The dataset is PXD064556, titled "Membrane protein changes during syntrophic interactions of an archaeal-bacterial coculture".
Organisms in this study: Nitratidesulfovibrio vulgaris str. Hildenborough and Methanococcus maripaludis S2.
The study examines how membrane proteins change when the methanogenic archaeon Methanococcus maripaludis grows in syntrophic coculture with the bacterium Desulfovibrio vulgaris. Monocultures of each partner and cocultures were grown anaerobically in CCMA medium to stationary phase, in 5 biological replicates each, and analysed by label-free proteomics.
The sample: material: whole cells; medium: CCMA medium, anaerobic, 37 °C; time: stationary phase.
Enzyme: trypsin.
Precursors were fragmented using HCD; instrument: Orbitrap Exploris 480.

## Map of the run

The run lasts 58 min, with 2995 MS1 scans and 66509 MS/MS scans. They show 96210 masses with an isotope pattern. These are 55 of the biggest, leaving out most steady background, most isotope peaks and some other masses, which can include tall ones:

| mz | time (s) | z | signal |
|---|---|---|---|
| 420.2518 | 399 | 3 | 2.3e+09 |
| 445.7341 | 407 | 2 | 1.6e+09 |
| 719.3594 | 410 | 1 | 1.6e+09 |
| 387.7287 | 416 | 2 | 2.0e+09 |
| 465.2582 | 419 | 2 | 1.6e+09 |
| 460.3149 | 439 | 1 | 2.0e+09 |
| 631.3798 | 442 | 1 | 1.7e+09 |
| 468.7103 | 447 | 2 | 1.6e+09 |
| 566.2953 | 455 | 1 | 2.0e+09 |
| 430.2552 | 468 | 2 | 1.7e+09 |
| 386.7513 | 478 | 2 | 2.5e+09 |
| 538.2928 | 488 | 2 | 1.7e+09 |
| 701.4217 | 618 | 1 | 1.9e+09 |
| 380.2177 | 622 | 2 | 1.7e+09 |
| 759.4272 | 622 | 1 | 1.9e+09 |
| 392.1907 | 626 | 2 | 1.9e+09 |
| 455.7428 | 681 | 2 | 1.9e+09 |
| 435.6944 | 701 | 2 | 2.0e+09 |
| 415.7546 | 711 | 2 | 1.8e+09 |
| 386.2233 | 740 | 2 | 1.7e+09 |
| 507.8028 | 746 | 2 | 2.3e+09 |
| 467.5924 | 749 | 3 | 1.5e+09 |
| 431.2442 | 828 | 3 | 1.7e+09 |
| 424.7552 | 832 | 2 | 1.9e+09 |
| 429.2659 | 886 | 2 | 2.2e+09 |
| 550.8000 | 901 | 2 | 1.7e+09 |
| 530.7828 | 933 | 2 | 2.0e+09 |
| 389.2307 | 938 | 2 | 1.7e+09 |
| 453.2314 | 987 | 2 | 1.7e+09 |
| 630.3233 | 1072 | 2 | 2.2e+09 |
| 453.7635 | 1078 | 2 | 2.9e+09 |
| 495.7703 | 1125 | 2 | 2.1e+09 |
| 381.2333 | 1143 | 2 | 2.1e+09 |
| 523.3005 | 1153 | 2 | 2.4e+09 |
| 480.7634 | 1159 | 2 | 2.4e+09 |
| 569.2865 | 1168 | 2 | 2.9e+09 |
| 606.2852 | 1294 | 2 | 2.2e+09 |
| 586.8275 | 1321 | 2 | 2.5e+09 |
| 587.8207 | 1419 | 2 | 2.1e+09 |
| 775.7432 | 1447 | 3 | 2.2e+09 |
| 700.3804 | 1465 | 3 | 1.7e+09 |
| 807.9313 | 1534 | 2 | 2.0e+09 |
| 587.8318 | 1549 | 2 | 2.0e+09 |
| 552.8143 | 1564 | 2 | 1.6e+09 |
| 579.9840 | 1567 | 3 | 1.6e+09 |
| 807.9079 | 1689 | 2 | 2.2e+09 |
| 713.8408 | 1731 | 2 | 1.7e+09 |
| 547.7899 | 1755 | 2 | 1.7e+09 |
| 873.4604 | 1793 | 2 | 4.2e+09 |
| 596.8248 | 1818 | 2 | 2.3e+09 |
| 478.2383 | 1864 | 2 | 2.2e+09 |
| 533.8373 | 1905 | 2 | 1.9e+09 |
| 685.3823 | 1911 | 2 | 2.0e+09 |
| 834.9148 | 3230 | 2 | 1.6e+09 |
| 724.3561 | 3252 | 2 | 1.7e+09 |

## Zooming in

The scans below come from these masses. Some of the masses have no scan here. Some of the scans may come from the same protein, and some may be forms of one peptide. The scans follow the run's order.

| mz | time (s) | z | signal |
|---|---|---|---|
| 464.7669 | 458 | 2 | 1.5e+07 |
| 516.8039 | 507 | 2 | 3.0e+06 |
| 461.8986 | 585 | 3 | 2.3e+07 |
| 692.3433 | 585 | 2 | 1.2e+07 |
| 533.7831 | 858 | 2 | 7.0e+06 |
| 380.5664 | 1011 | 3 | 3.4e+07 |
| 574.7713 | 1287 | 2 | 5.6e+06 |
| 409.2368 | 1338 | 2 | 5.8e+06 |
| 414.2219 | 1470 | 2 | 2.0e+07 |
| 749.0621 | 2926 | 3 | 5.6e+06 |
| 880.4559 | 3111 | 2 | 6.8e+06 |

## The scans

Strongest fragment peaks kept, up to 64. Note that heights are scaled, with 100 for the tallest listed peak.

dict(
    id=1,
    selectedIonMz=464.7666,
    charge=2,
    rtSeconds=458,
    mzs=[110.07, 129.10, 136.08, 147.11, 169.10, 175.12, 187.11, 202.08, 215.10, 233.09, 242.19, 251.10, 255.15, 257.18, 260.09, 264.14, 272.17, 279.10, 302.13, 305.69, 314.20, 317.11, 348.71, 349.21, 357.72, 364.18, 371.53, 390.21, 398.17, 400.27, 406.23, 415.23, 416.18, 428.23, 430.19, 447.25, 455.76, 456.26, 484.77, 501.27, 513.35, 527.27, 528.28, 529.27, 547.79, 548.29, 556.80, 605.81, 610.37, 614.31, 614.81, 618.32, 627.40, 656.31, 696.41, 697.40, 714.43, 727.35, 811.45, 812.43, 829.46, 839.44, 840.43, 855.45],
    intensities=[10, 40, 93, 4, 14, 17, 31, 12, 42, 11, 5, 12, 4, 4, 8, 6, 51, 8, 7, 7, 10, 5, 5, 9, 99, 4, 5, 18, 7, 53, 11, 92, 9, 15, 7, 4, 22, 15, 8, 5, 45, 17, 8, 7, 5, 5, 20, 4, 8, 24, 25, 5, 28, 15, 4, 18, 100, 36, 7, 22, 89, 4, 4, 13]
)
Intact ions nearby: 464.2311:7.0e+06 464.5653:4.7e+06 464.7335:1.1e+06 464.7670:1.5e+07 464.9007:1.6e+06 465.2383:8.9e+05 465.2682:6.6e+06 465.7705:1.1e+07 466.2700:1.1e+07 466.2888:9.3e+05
Candidate: VDSNLKPR - secure, 99%
From: NH(3)-dependent NAD(+) synthetase (nadE, Q6LXK1, Methanococcus maripaludis)
Peak identities:
y_1	175.12
a_2	187.11
int. SN	202.08
b_2	215.10
int. LK	242.19
y_2-NH3	255.15
y_4 2+	257.18
y_2	272.17
b_3	302.13
y_5-NH3 2+	305.69
y_5 2+	314.20
int. DSN	317.11
y_6-H2O 2+	348.71
y_6-NH3 2+	349.21
y_6 2+	357.72
b_4-H2O	398.17
y_3	400.27
y_7-H2O 2+	406.23
y_7 2+	415.23
b_4	416.18
int. DSNL	430.19
prec-H2O 2+	455.76
prec-NH3 2+	456.26
y_4	513.35
b_5	529.27
y_5-NH3	610.37
y_5	627.40
y_6-H2O	696.41
y_6-NH3	697.40
y_6	714.43
y_7-H2O	811.45
y_7-NH3	812.43
y_7	829.46
Further peaks fit a co-eluting peptide: YDGSLKAEHGTGR, 3+, precursor 464.23. Ions: b_2 279.10, y_4 390.21, y_5 527.27, y_6 656.31, y_7 727.35, y_8 855.45

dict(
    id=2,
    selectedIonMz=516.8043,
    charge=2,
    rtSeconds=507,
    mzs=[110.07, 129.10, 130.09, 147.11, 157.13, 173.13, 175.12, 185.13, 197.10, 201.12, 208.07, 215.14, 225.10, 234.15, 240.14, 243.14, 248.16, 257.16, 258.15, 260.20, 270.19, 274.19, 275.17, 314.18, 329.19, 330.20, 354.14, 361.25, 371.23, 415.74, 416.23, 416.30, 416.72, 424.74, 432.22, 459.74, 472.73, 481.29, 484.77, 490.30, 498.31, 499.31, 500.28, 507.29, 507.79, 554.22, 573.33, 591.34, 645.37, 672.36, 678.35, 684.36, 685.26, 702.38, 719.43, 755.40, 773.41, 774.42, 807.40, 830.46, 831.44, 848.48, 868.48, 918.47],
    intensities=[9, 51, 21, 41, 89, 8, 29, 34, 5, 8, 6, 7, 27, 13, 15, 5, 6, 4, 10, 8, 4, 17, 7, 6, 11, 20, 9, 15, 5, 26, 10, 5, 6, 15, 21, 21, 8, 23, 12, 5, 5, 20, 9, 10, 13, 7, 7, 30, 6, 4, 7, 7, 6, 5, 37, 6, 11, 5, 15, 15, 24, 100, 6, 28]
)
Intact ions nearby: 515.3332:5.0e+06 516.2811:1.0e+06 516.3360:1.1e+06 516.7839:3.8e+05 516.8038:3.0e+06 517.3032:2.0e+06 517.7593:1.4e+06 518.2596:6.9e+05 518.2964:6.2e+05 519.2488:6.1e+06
Candidate: AIEKTETLK - secure, 99%
From: Uncharacterized protein (MMP0532, Q6LZU1, Methanococcus maripaludis)
Peak identities:
y_1-H2O	129.10
y_1-NH3	130.09
y_1	147.11
a_2	157.13
b_2	185.13
int. TL	215.14
int. EK-H2O	240.14
int. IE	243.14
int. EK	258.15
y_2	260.20
b_3	314.18
y_3	361.25
y_7-H2O 2+	415.74
y_7-NH3 2+	416.23
y_7 2+	424.74
y_8 2+	481.29
prec-H2O 2+	507.79
y_5-H2O	573.33
y_5	591.34
b_6	672.36
y_6	719.43
b_7-H2O	755.40
b_7	773.41
y_7-H2O	830.46
y_7-NH3	831.44
y_7	848.48
b_8-H2O	868.48
Further peaks fit a co-eluting peptide: SHEAEMISK, 2+, precursor 516.25. Ions: b_2 225.10, y_2 234.15, b_3 354.14, b_5 554.22, y_6 678.35, y_7 807.40

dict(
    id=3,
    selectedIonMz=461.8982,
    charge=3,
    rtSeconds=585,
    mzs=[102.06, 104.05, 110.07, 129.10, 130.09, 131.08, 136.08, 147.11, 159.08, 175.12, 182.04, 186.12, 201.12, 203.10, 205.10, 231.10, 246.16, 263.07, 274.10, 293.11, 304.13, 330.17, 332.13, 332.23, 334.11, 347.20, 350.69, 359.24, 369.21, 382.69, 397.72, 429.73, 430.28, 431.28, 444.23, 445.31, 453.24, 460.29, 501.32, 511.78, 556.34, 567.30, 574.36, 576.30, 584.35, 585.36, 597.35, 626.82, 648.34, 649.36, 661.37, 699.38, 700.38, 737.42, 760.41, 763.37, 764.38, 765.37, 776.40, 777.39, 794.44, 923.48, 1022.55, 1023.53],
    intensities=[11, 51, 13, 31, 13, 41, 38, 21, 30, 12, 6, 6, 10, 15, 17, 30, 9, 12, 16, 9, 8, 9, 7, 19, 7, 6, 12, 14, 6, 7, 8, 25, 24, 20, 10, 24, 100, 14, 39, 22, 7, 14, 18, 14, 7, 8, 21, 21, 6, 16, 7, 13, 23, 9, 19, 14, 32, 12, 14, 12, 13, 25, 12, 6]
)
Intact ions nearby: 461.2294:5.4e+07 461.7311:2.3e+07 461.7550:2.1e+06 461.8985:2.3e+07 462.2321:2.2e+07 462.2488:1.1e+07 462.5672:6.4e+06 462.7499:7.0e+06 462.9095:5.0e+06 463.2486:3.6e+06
Candidate: MTEVYYHANKK - secure, 99%
From: NH(3)-dependent NAD(+) synthetase (nadE, Q6LXK1, Methanococcus maripaludis)
Peak identities:
immonium E	102.06
immonium M	104.05
immonium H	110.07
y_1-H2O	129.10
y_1-NH3	130.09
immonium Y	136.08
y_1	147.11
a_2	205.10
int. TEV	330.17
y_4	460.29
y_8 2+	511.78
y_9-H2O 2+	567.30
y_9 2+	576.30
y_5	597.35
y_10 2+	626.82
y_6	760.41
y_7	923.48
y_8	1022.55
Further peaks fit a co-eluting peptide: SADM[Oxidation]AALAR, 2+, precursor 461.23. Ions: b_2 159.08, y_1 175.12, y_2 246.16, b_3 274.10, y_3 359.24, y_5 501.32, y_7 763.37

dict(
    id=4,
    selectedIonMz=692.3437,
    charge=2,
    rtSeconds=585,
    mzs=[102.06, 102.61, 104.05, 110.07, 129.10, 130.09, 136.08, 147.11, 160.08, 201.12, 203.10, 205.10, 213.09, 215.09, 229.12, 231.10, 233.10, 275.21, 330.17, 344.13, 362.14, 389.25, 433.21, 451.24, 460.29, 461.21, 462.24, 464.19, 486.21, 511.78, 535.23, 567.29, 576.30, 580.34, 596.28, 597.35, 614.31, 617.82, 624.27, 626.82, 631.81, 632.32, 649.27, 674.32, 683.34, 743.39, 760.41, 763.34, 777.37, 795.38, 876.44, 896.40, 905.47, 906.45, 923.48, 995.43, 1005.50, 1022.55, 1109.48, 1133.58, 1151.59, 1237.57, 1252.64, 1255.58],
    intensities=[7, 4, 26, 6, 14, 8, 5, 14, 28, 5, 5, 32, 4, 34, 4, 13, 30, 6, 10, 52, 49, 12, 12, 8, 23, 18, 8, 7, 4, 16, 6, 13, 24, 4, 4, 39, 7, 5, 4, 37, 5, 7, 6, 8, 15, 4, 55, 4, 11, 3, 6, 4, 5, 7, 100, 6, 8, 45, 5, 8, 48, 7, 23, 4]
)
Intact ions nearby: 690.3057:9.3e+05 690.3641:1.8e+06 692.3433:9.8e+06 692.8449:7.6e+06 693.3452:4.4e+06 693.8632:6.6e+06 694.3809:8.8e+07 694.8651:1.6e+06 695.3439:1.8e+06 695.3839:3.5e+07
The same neutral mass as scan 3, in a different charge state and at about the same time. The peaks in common include scan 3's y_4, y_5, y_6, y_7, y_8, y_8 2+, y_9 2+ and y_10 2+.
Candidate: MTEVYYHANKK - secure, 99%
From: NH(3)-dependent NAD(+) synthetase (nadE, Q6LXK1, Methanococcus maripaludis)
Peak identities:
immonium E	102.06
immonium M	104.05
immonium H	110.07
y_1-H2O	129.10
y_1-NH3	130.09
immonium Y	136.08
y_1	147.11
int. EV-CO	201.12
int. TE-CO	203.10
a_2	205.10
int. TE-H2O	213.09
b_2-H2O	215.09
int. EV	229.12
int. TE	231.10
b_2	233.10
y_2	275.21
int. TEV	330.17
b_3-H2O	344.13
b_3	362.14
y_3	389.25
a_4	433.21
int. HANK	451.24
y_4	460.29
b_4	461.21
y_7 2+	462.24
int. YYH	464.19
int. YHAN	486.21
y_8 2+	511.78
int. YYHA	535.23
y_9-H2O 2+	567.29
y_9 2+	576.30
a_5	596.28
y_5	597.35
y_10-H2O 2+	617.82
b_5	624.27
y_10 2+	626.82
prec-H2O 2+	683.34
y_6-NH3	743.39
y_6	760.41
y_7-NH3	906.45
y_7	923.48
b_8	995.43
y_8	1022.55
b_9	1109.48
y_9-H2O	1133.58
y_9	1151.59
b_10	1237.57
y_10	1252.64

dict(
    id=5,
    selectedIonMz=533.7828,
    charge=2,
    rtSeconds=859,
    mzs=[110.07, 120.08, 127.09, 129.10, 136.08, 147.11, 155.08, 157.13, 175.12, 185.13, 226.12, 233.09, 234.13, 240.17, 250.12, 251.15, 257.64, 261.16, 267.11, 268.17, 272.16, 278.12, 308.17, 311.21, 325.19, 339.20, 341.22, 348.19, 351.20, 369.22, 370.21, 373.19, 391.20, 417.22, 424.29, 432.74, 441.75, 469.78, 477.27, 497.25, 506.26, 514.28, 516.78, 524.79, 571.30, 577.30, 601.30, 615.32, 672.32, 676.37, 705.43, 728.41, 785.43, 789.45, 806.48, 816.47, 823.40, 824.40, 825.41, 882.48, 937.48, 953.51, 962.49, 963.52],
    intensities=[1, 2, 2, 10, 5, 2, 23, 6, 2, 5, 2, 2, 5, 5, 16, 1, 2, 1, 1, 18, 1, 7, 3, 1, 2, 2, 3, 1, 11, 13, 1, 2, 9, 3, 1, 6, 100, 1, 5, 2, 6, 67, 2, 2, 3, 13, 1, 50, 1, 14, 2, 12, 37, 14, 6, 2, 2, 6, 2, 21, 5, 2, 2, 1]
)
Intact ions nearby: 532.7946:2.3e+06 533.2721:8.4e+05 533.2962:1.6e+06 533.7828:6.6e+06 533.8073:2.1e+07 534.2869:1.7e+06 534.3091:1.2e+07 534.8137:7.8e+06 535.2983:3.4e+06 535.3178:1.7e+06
Candidate: NYLVAGTSNK - secure, 99%
From: NH(3)-dependent NAD(+) synthetase (nadE, Q6LXK1, Methanococcus maripaludis)
Peak identities:
y_1-H2O	129.10
immonium Y	136.08
y_1	147.11
a_2	250.12
y_2	261.16
b_2	278.12
y_3	348.19
b_3-H2O	373.19
b_3	391.20
y_5	506.26
y_6	577.30
b_6-NH3	601.30
y_7	676.37
y_8	789.45
Further peaks fit a co-eluting peptide: LAPGITPGNAR, 2+, precursor 533.81. Ions: y_1 175.12, b_2 185.13, b_4 339.20, y_4 417.22, y_5 514.28, y_6 615.32, y_7 728.41, y_8 785.43, y_9 882.48

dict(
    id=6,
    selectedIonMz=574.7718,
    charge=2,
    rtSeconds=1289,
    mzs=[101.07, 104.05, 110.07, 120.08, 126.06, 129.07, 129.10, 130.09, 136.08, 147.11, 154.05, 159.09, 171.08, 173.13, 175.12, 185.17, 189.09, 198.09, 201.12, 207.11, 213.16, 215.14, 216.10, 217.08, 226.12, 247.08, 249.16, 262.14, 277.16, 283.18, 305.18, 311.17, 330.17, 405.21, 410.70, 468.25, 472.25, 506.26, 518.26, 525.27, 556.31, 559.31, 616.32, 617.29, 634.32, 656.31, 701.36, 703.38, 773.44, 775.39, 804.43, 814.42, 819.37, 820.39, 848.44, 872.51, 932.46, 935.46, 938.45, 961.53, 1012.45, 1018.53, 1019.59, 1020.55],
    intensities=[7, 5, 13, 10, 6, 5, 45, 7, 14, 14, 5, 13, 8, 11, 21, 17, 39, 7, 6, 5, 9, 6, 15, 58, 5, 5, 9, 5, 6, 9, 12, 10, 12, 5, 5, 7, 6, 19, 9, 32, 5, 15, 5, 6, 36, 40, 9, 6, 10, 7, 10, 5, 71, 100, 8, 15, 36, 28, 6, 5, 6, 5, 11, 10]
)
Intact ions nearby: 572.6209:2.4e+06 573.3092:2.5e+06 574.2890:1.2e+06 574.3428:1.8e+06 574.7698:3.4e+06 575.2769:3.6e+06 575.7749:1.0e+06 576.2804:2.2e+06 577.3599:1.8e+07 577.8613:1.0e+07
Candidate: SEIYMGYGTK - secure, 99%
From: NH(3)-dependent NAD(+) synthetase (nadE, Q6LXK1, Methanococcus maripaludis)
Peak identities:
immonium M	104.05
y_1-H2O	129.10
y_1-NH3	130.09
immonium Y	136.08
y_1	147.11
a_2	189.09
b_2	217.08
y_3	305.18
b_3	330.17
y_4	468.25
y_5	525.27
y_6	656.31
y_7	819.37
y_8	932.46
Further peaks fit a co-eluting peptide: GASIWQTTER, 2+, precursor 574.79. Ions: b_2 129.07, y_1 175.12, b_3 216.10, y_3 405.21, y_4 506.26, y_5 634.32, y_6 820.39

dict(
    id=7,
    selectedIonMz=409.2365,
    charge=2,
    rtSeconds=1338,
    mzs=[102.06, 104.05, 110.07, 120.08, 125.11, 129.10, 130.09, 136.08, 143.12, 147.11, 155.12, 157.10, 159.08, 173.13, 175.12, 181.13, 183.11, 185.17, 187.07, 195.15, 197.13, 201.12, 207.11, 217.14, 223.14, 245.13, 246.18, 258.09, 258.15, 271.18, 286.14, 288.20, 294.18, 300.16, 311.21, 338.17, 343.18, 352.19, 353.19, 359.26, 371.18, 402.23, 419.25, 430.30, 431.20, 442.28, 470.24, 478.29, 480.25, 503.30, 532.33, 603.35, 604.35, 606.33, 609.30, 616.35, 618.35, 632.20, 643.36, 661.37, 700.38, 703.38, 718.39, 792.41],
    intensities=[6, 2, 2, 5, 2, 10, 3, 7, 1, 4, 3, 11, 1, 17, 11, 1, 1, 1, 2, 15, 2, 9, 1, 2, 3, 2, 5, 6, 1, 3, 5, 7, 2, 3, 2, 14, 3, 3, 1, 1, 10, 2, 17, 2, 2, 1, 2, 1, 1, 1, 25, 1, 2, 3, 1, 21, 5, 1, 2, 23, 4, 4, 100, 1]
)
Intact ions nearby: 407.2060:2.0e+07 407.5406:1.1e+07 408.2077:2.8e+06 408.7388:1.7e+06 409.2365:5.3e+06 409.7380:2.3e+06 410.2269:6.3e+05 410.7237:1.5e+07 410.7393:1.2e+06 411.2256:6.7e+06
Candidate: VGELMLR - secure, 99%
From: NH(3)-dependent NAD(+) synthetase (nadE, Q6LXK1, Methanococcus maripaludis)
Peak identities:
immonium E	102.06
immonium M	104.05
a_2	129.10
b_2	157.10
int. GE-CO	159.08
y_1	175.12
int. GE	187.07
int. LM-CO	217.14
int. LM	245.13
a_3	258.15
y_2-NH3	271.18
b_3	286.14
y_2	288.20
int. GEL	300.16
y_3	419.25
int. GELM	431.20
y_4	532.33
y_5-H2O	643.36
y_5	661.37
y_6-H2O	700.38
y_6	718.39

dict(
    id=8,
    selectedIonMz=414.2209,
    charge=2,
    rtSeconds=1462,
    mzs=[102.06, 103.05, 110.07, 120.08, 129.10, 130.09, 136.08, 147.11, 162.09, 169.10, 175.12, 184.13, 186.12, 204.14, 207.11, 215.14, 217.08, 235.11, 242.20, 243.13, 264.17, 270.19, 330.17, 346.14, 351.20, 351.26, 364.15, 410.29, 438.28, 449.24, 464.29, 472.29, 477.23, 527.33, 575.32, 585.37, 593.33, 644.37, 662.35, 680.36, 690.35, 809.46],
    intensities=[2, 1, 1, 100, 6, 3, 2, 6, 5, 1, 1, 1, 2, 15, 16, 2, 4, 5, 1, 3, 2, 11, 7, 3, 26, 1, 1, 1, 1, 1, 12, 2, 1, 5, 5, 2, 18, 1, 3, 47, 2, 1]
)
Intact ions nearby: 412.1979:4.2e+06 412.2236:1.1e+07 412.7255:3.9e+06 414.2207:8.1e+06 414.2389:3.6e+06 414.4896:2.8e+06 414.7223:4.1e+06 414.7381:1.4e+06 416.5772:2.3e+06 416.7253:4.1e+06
Candidate: FSELFGK - probable, 85%; or FSEIFGK - outside chance, 15%
Leucine and isoleucine cannot be told apart here.
From: a variant or close relative of Uncharacterized protein (MMP0532, Q6LZU1, Methanococcus maripaludis)
Peak identities for the first candidate:
immonium E	102.06
immonium F	120.08
y_1-H2O	129.10
y_1-NH3	130.09
y_1	147.11
y_2-H2O	186.12
y_2	204.14
a_2	207.11
int. EL-CO	215.14
int. SE	217.08
b_2	235.11
int. EL	243.13
int. SEL	330.17
b_3-H2O	346.14
y_3	351.20
b_3	364.15
a_4	449.24
y_4	464.29
b_4	477.23
y_5-H2O	575.32
y_5	593.33
y_6-H2O	662.35
y_6	680.36

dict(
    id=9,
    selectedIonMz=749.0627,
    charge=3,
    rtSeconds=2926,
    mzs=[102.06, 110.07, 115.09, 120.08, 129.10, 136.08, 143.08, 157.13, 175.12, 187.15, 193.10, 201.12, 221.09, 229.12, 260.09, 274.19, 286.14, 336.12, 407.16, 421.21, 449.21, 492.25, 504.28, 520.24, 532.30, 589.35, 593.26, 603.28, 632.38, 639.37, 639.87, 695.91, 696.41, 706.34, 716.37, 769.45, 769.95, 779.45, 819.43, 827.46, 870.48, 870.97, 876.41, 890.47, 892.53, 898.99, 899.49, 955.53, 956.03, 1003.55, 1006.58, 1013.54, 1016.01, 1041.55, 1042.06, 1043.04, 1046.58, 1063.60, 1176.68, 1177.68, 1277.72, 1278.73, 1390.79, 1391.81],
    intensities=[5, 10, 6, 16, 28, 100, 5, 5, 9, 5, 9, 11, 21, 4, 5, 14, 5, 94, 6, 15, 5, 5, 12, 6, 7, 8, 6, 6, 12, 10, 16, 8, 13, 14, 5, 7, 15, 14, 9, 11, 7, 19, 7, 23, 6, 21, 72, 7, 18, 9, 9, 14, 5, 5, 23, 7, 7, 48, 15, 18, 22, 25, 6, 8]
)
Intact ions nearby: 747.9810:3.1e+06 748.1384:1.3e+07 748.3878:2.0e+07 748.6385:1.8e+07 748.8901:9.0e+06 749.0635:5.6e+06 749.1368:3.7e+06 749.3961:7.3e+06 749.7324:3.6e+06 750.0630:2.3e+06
Candidate: YGDLGSDFLTIGNLFKTEVR - secure, 99%
From: NH(3)-dependent NAD(+) synthetase (nadE, Q6LXK1, Methanococcus maripaludis)
Peak identities:
immonium E	102.06
immonium F	120.08
immonium Y	136.08
y_1	175.12
a_2	193.10
int. DL-CO	201.12
b_2	221.09
int. DL	229.12
int. GSD	260.09
y_2	274.19
int. GDL	286.14
b_3	336.12
int. GSDF	407.16
a_4	421.21
b_4	449.21
y_4	504.28
y_9 2+	532.30
b_6	593.26
y_5	632.38
y_11 2+	639.37
y_12 2+	695.91
y_12 2+ 13C	696.41
y_13 2+	769.45
y_6	779.45
y_15 2+	870.48
y_16-NH3 2+	890.47
y_7	892.53
y_16 2+	898.99
y_17 2+	955.53
y_8	1006.58
y_19 2+	1041.55
y_9-NH3	1046.58
y_9	1063.60
y_10	1176.68
y_10 13C	1177.68
y_11	1277.72
y_11 13C	1278.73

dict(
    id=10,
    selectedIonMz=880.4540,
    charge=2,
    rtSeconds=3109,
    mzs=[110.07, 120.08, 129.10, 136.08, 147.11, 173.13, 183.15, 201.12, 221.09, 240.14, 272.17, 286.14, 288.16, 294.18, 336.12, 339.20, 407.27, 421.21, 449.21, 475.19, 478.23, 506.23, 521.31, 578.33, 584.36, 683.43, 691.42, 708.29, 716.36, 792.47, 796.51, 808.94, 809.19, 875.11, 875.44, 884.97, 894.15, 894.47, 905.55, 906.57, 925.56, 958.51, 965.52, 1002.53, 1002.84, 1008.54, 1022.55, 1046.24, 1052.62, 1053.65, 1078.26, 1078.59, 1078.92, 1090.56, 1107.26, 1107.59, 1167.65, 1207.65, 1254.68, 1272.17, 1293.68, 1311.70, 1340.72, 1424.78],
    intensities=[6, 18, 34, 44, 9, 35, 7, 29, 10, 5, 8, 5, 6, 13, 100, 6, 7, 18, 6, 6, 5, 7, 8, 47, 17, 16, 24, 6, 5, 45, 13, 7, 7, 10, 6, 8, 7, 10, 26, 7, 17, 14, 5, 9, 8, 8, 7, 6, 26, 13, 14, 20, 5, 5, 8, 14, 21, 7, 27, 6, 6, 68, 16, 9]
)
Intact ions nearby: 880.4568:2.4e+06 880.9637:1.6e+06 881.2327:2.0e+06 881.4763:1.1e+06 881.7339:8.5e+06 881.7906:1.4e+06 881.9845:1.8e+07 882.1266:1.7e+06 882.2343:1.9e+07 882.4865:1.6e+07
Relative to scan 9, the neutral mass is about 485.27 Da lighter. Shared peaks include scan 9's b_2, b_3 and b_4. Shifted by that mass: that scan's y_8 to 521.31 (y_4 here), y_9 to 578.33 (y_5 here), y_10 to 691.42 (y_6 here), y_11 to 792.47 (y_7 here).
Candidate: YGDLGSDFLTIGNLFK - secure, 99%
From: NH(3)-dependent NAD(+) synthetase (nadE, Q6LXK1, Methanococcus maripaludis)
Peak identities:
immonium F	120.08
y_1-H2O	129.10
immonium Y	136.08
y_1	147.11
b_2	221.09
int. GDL	286.14
y_2	294.18
b_3	336.12
y_3	407.27
a_4	421.21
b_4	449.21
a_5	478.23
b_5	506.23
y_4	521.31
y_5	578.33
y_6	691.42
b_7	708.29
y_7	792.47
y_8	905.55
y_9	1052.62
y_10	1167.65
y_11	1254.68
y_12-H2O	1293.68
y_12	1311.70
y_13	1424.78
Further peaks fit a co-eluting peptide: SLSPLQTIHEGLEAKFGELESAEKELVAQLPR, 4+, precursor 880.73. Ions: b_2 201.12, y_2 272.17, b_3 288.16, y_5 584.36, y_6 683.43, y_7 796.51, y_9 1053.65

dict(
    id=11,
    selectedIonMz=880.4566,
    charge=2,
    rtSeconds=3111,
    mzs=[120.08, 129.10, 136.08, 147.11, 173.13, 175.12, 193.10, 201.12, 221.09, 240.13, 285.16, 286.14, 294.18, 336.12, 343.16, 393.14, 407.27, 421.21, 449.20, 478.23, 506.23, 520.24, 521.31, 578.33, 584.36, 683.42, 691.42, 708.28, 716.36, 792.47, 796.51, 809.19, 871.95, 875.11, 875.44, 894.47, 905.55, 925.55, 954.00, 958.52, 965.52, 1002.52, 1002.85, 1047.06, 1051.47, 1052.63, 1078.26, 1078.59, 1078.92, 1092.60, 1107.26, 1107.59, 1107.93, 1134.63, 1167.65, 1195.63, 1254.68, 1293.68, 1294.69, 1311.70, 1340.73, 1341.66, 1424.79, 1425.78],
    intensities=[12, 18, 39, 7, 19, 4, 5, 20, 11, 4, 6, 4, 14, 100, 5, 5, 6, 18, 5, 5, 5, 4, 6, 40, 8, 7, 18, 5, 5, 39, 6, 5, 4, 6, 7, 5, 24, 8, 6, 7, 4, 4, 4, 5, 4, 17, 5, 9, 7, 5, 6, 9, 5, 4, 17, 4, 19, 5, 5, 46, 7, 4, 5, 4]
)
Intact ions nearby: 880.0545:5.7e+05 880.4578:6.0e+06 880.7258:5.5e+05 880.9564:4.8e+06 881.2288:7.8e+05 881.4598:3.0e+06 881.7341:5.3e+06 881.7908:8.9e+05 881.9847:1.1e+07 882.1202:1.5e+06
Same precursor as scan 10 and at about the same time. The peaks in common include scan 10's y_6, y_7, y_8, y_9, y_10, y_11, y_12 and y_13.
Candidate: YGDLGSDFLTIGNLFK - secure, 99%
From: NH(3)-dependent NAD(+) synthetase (nadE, Q6LXK1, Methanococcus maripaludis)
Peak identities:
immonium F	120.08
y_1-H2O	129.10
immonium Y	136.08
y_1	147.11
a_2	193.10
b_2	221.09
int. IGN	285.16
int. GDL	286.14
y_2	294.18
b_3	336.12
int. GDLG	343.16
y_3	407.27
a_4	421.21
b_4	449.20
a_5	478.23
b_5	506.23
y_4	521.31
y_5	578.33
y_6	691.42
b_7	708.28
y_7	792.47
y_8	905.55
b_10-H2O	1051.47
y_9	1052.63
y_10	1167.65
y_11	1254.68
y_12-H2O	1293.68
y_12-NH3	1294.69
y_12	1311.70
y_13	1424.79
Further peaks fit a co-eluting peptide: SLSPLQTIHEGLEAKFGELESAEKELVAQLPR, 4+, precursor 880.73. Ions: y_1 175.12, b_2 201.12, y_5 584.36, y_6 683.42, y_7 796.51, y_8 925.55

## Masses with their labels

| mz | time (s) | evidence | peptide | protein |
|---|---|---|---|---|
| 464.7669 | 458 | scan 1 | VDSNLKPR | nadE |
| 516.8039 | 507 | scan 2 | AIEKTETLK | Uncharacterized protein (Q6LZU1) |
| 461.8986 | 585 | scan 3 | MTEVYYHANKK | nadE |
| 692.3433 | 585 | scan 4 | MTEVYYHANKK | nadE |
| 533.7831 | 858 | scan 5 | NYLVAGTSNK | nadE |
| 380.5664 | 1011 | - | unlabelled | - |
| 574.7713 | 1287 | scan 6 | SEIYMGYGTK | nadE |
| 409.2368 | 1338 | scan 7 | VGELMLR | nadE |
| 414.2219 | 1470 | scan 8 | FSELFGK | a variant or close relative of Uncharacterized protein (Q6LZU1) |
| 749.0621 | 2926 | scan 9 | YGDLGSDFLTIGNLFKTEVR | nadE |
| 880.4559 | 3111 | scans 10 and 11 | YGDLGSDFLTIGNLFK | nadE |

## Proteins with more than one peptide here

- Scans 1, 3, 4, 5, 6, 7, 9, 10 and 11: 7 peptides of NH(3)-dependent NAD(+) synthetase (nadE, Q6LXK1, Methanococcus maripaludis). These scans cover residues 113-120, 123-173 and 238-244 of its 258 residues.
- Scans 2 and 8: 2 peptides of Uncharacterized protein (MMP0532, Q6LZU1, Methanococcus maripaludis) or of its close relatives.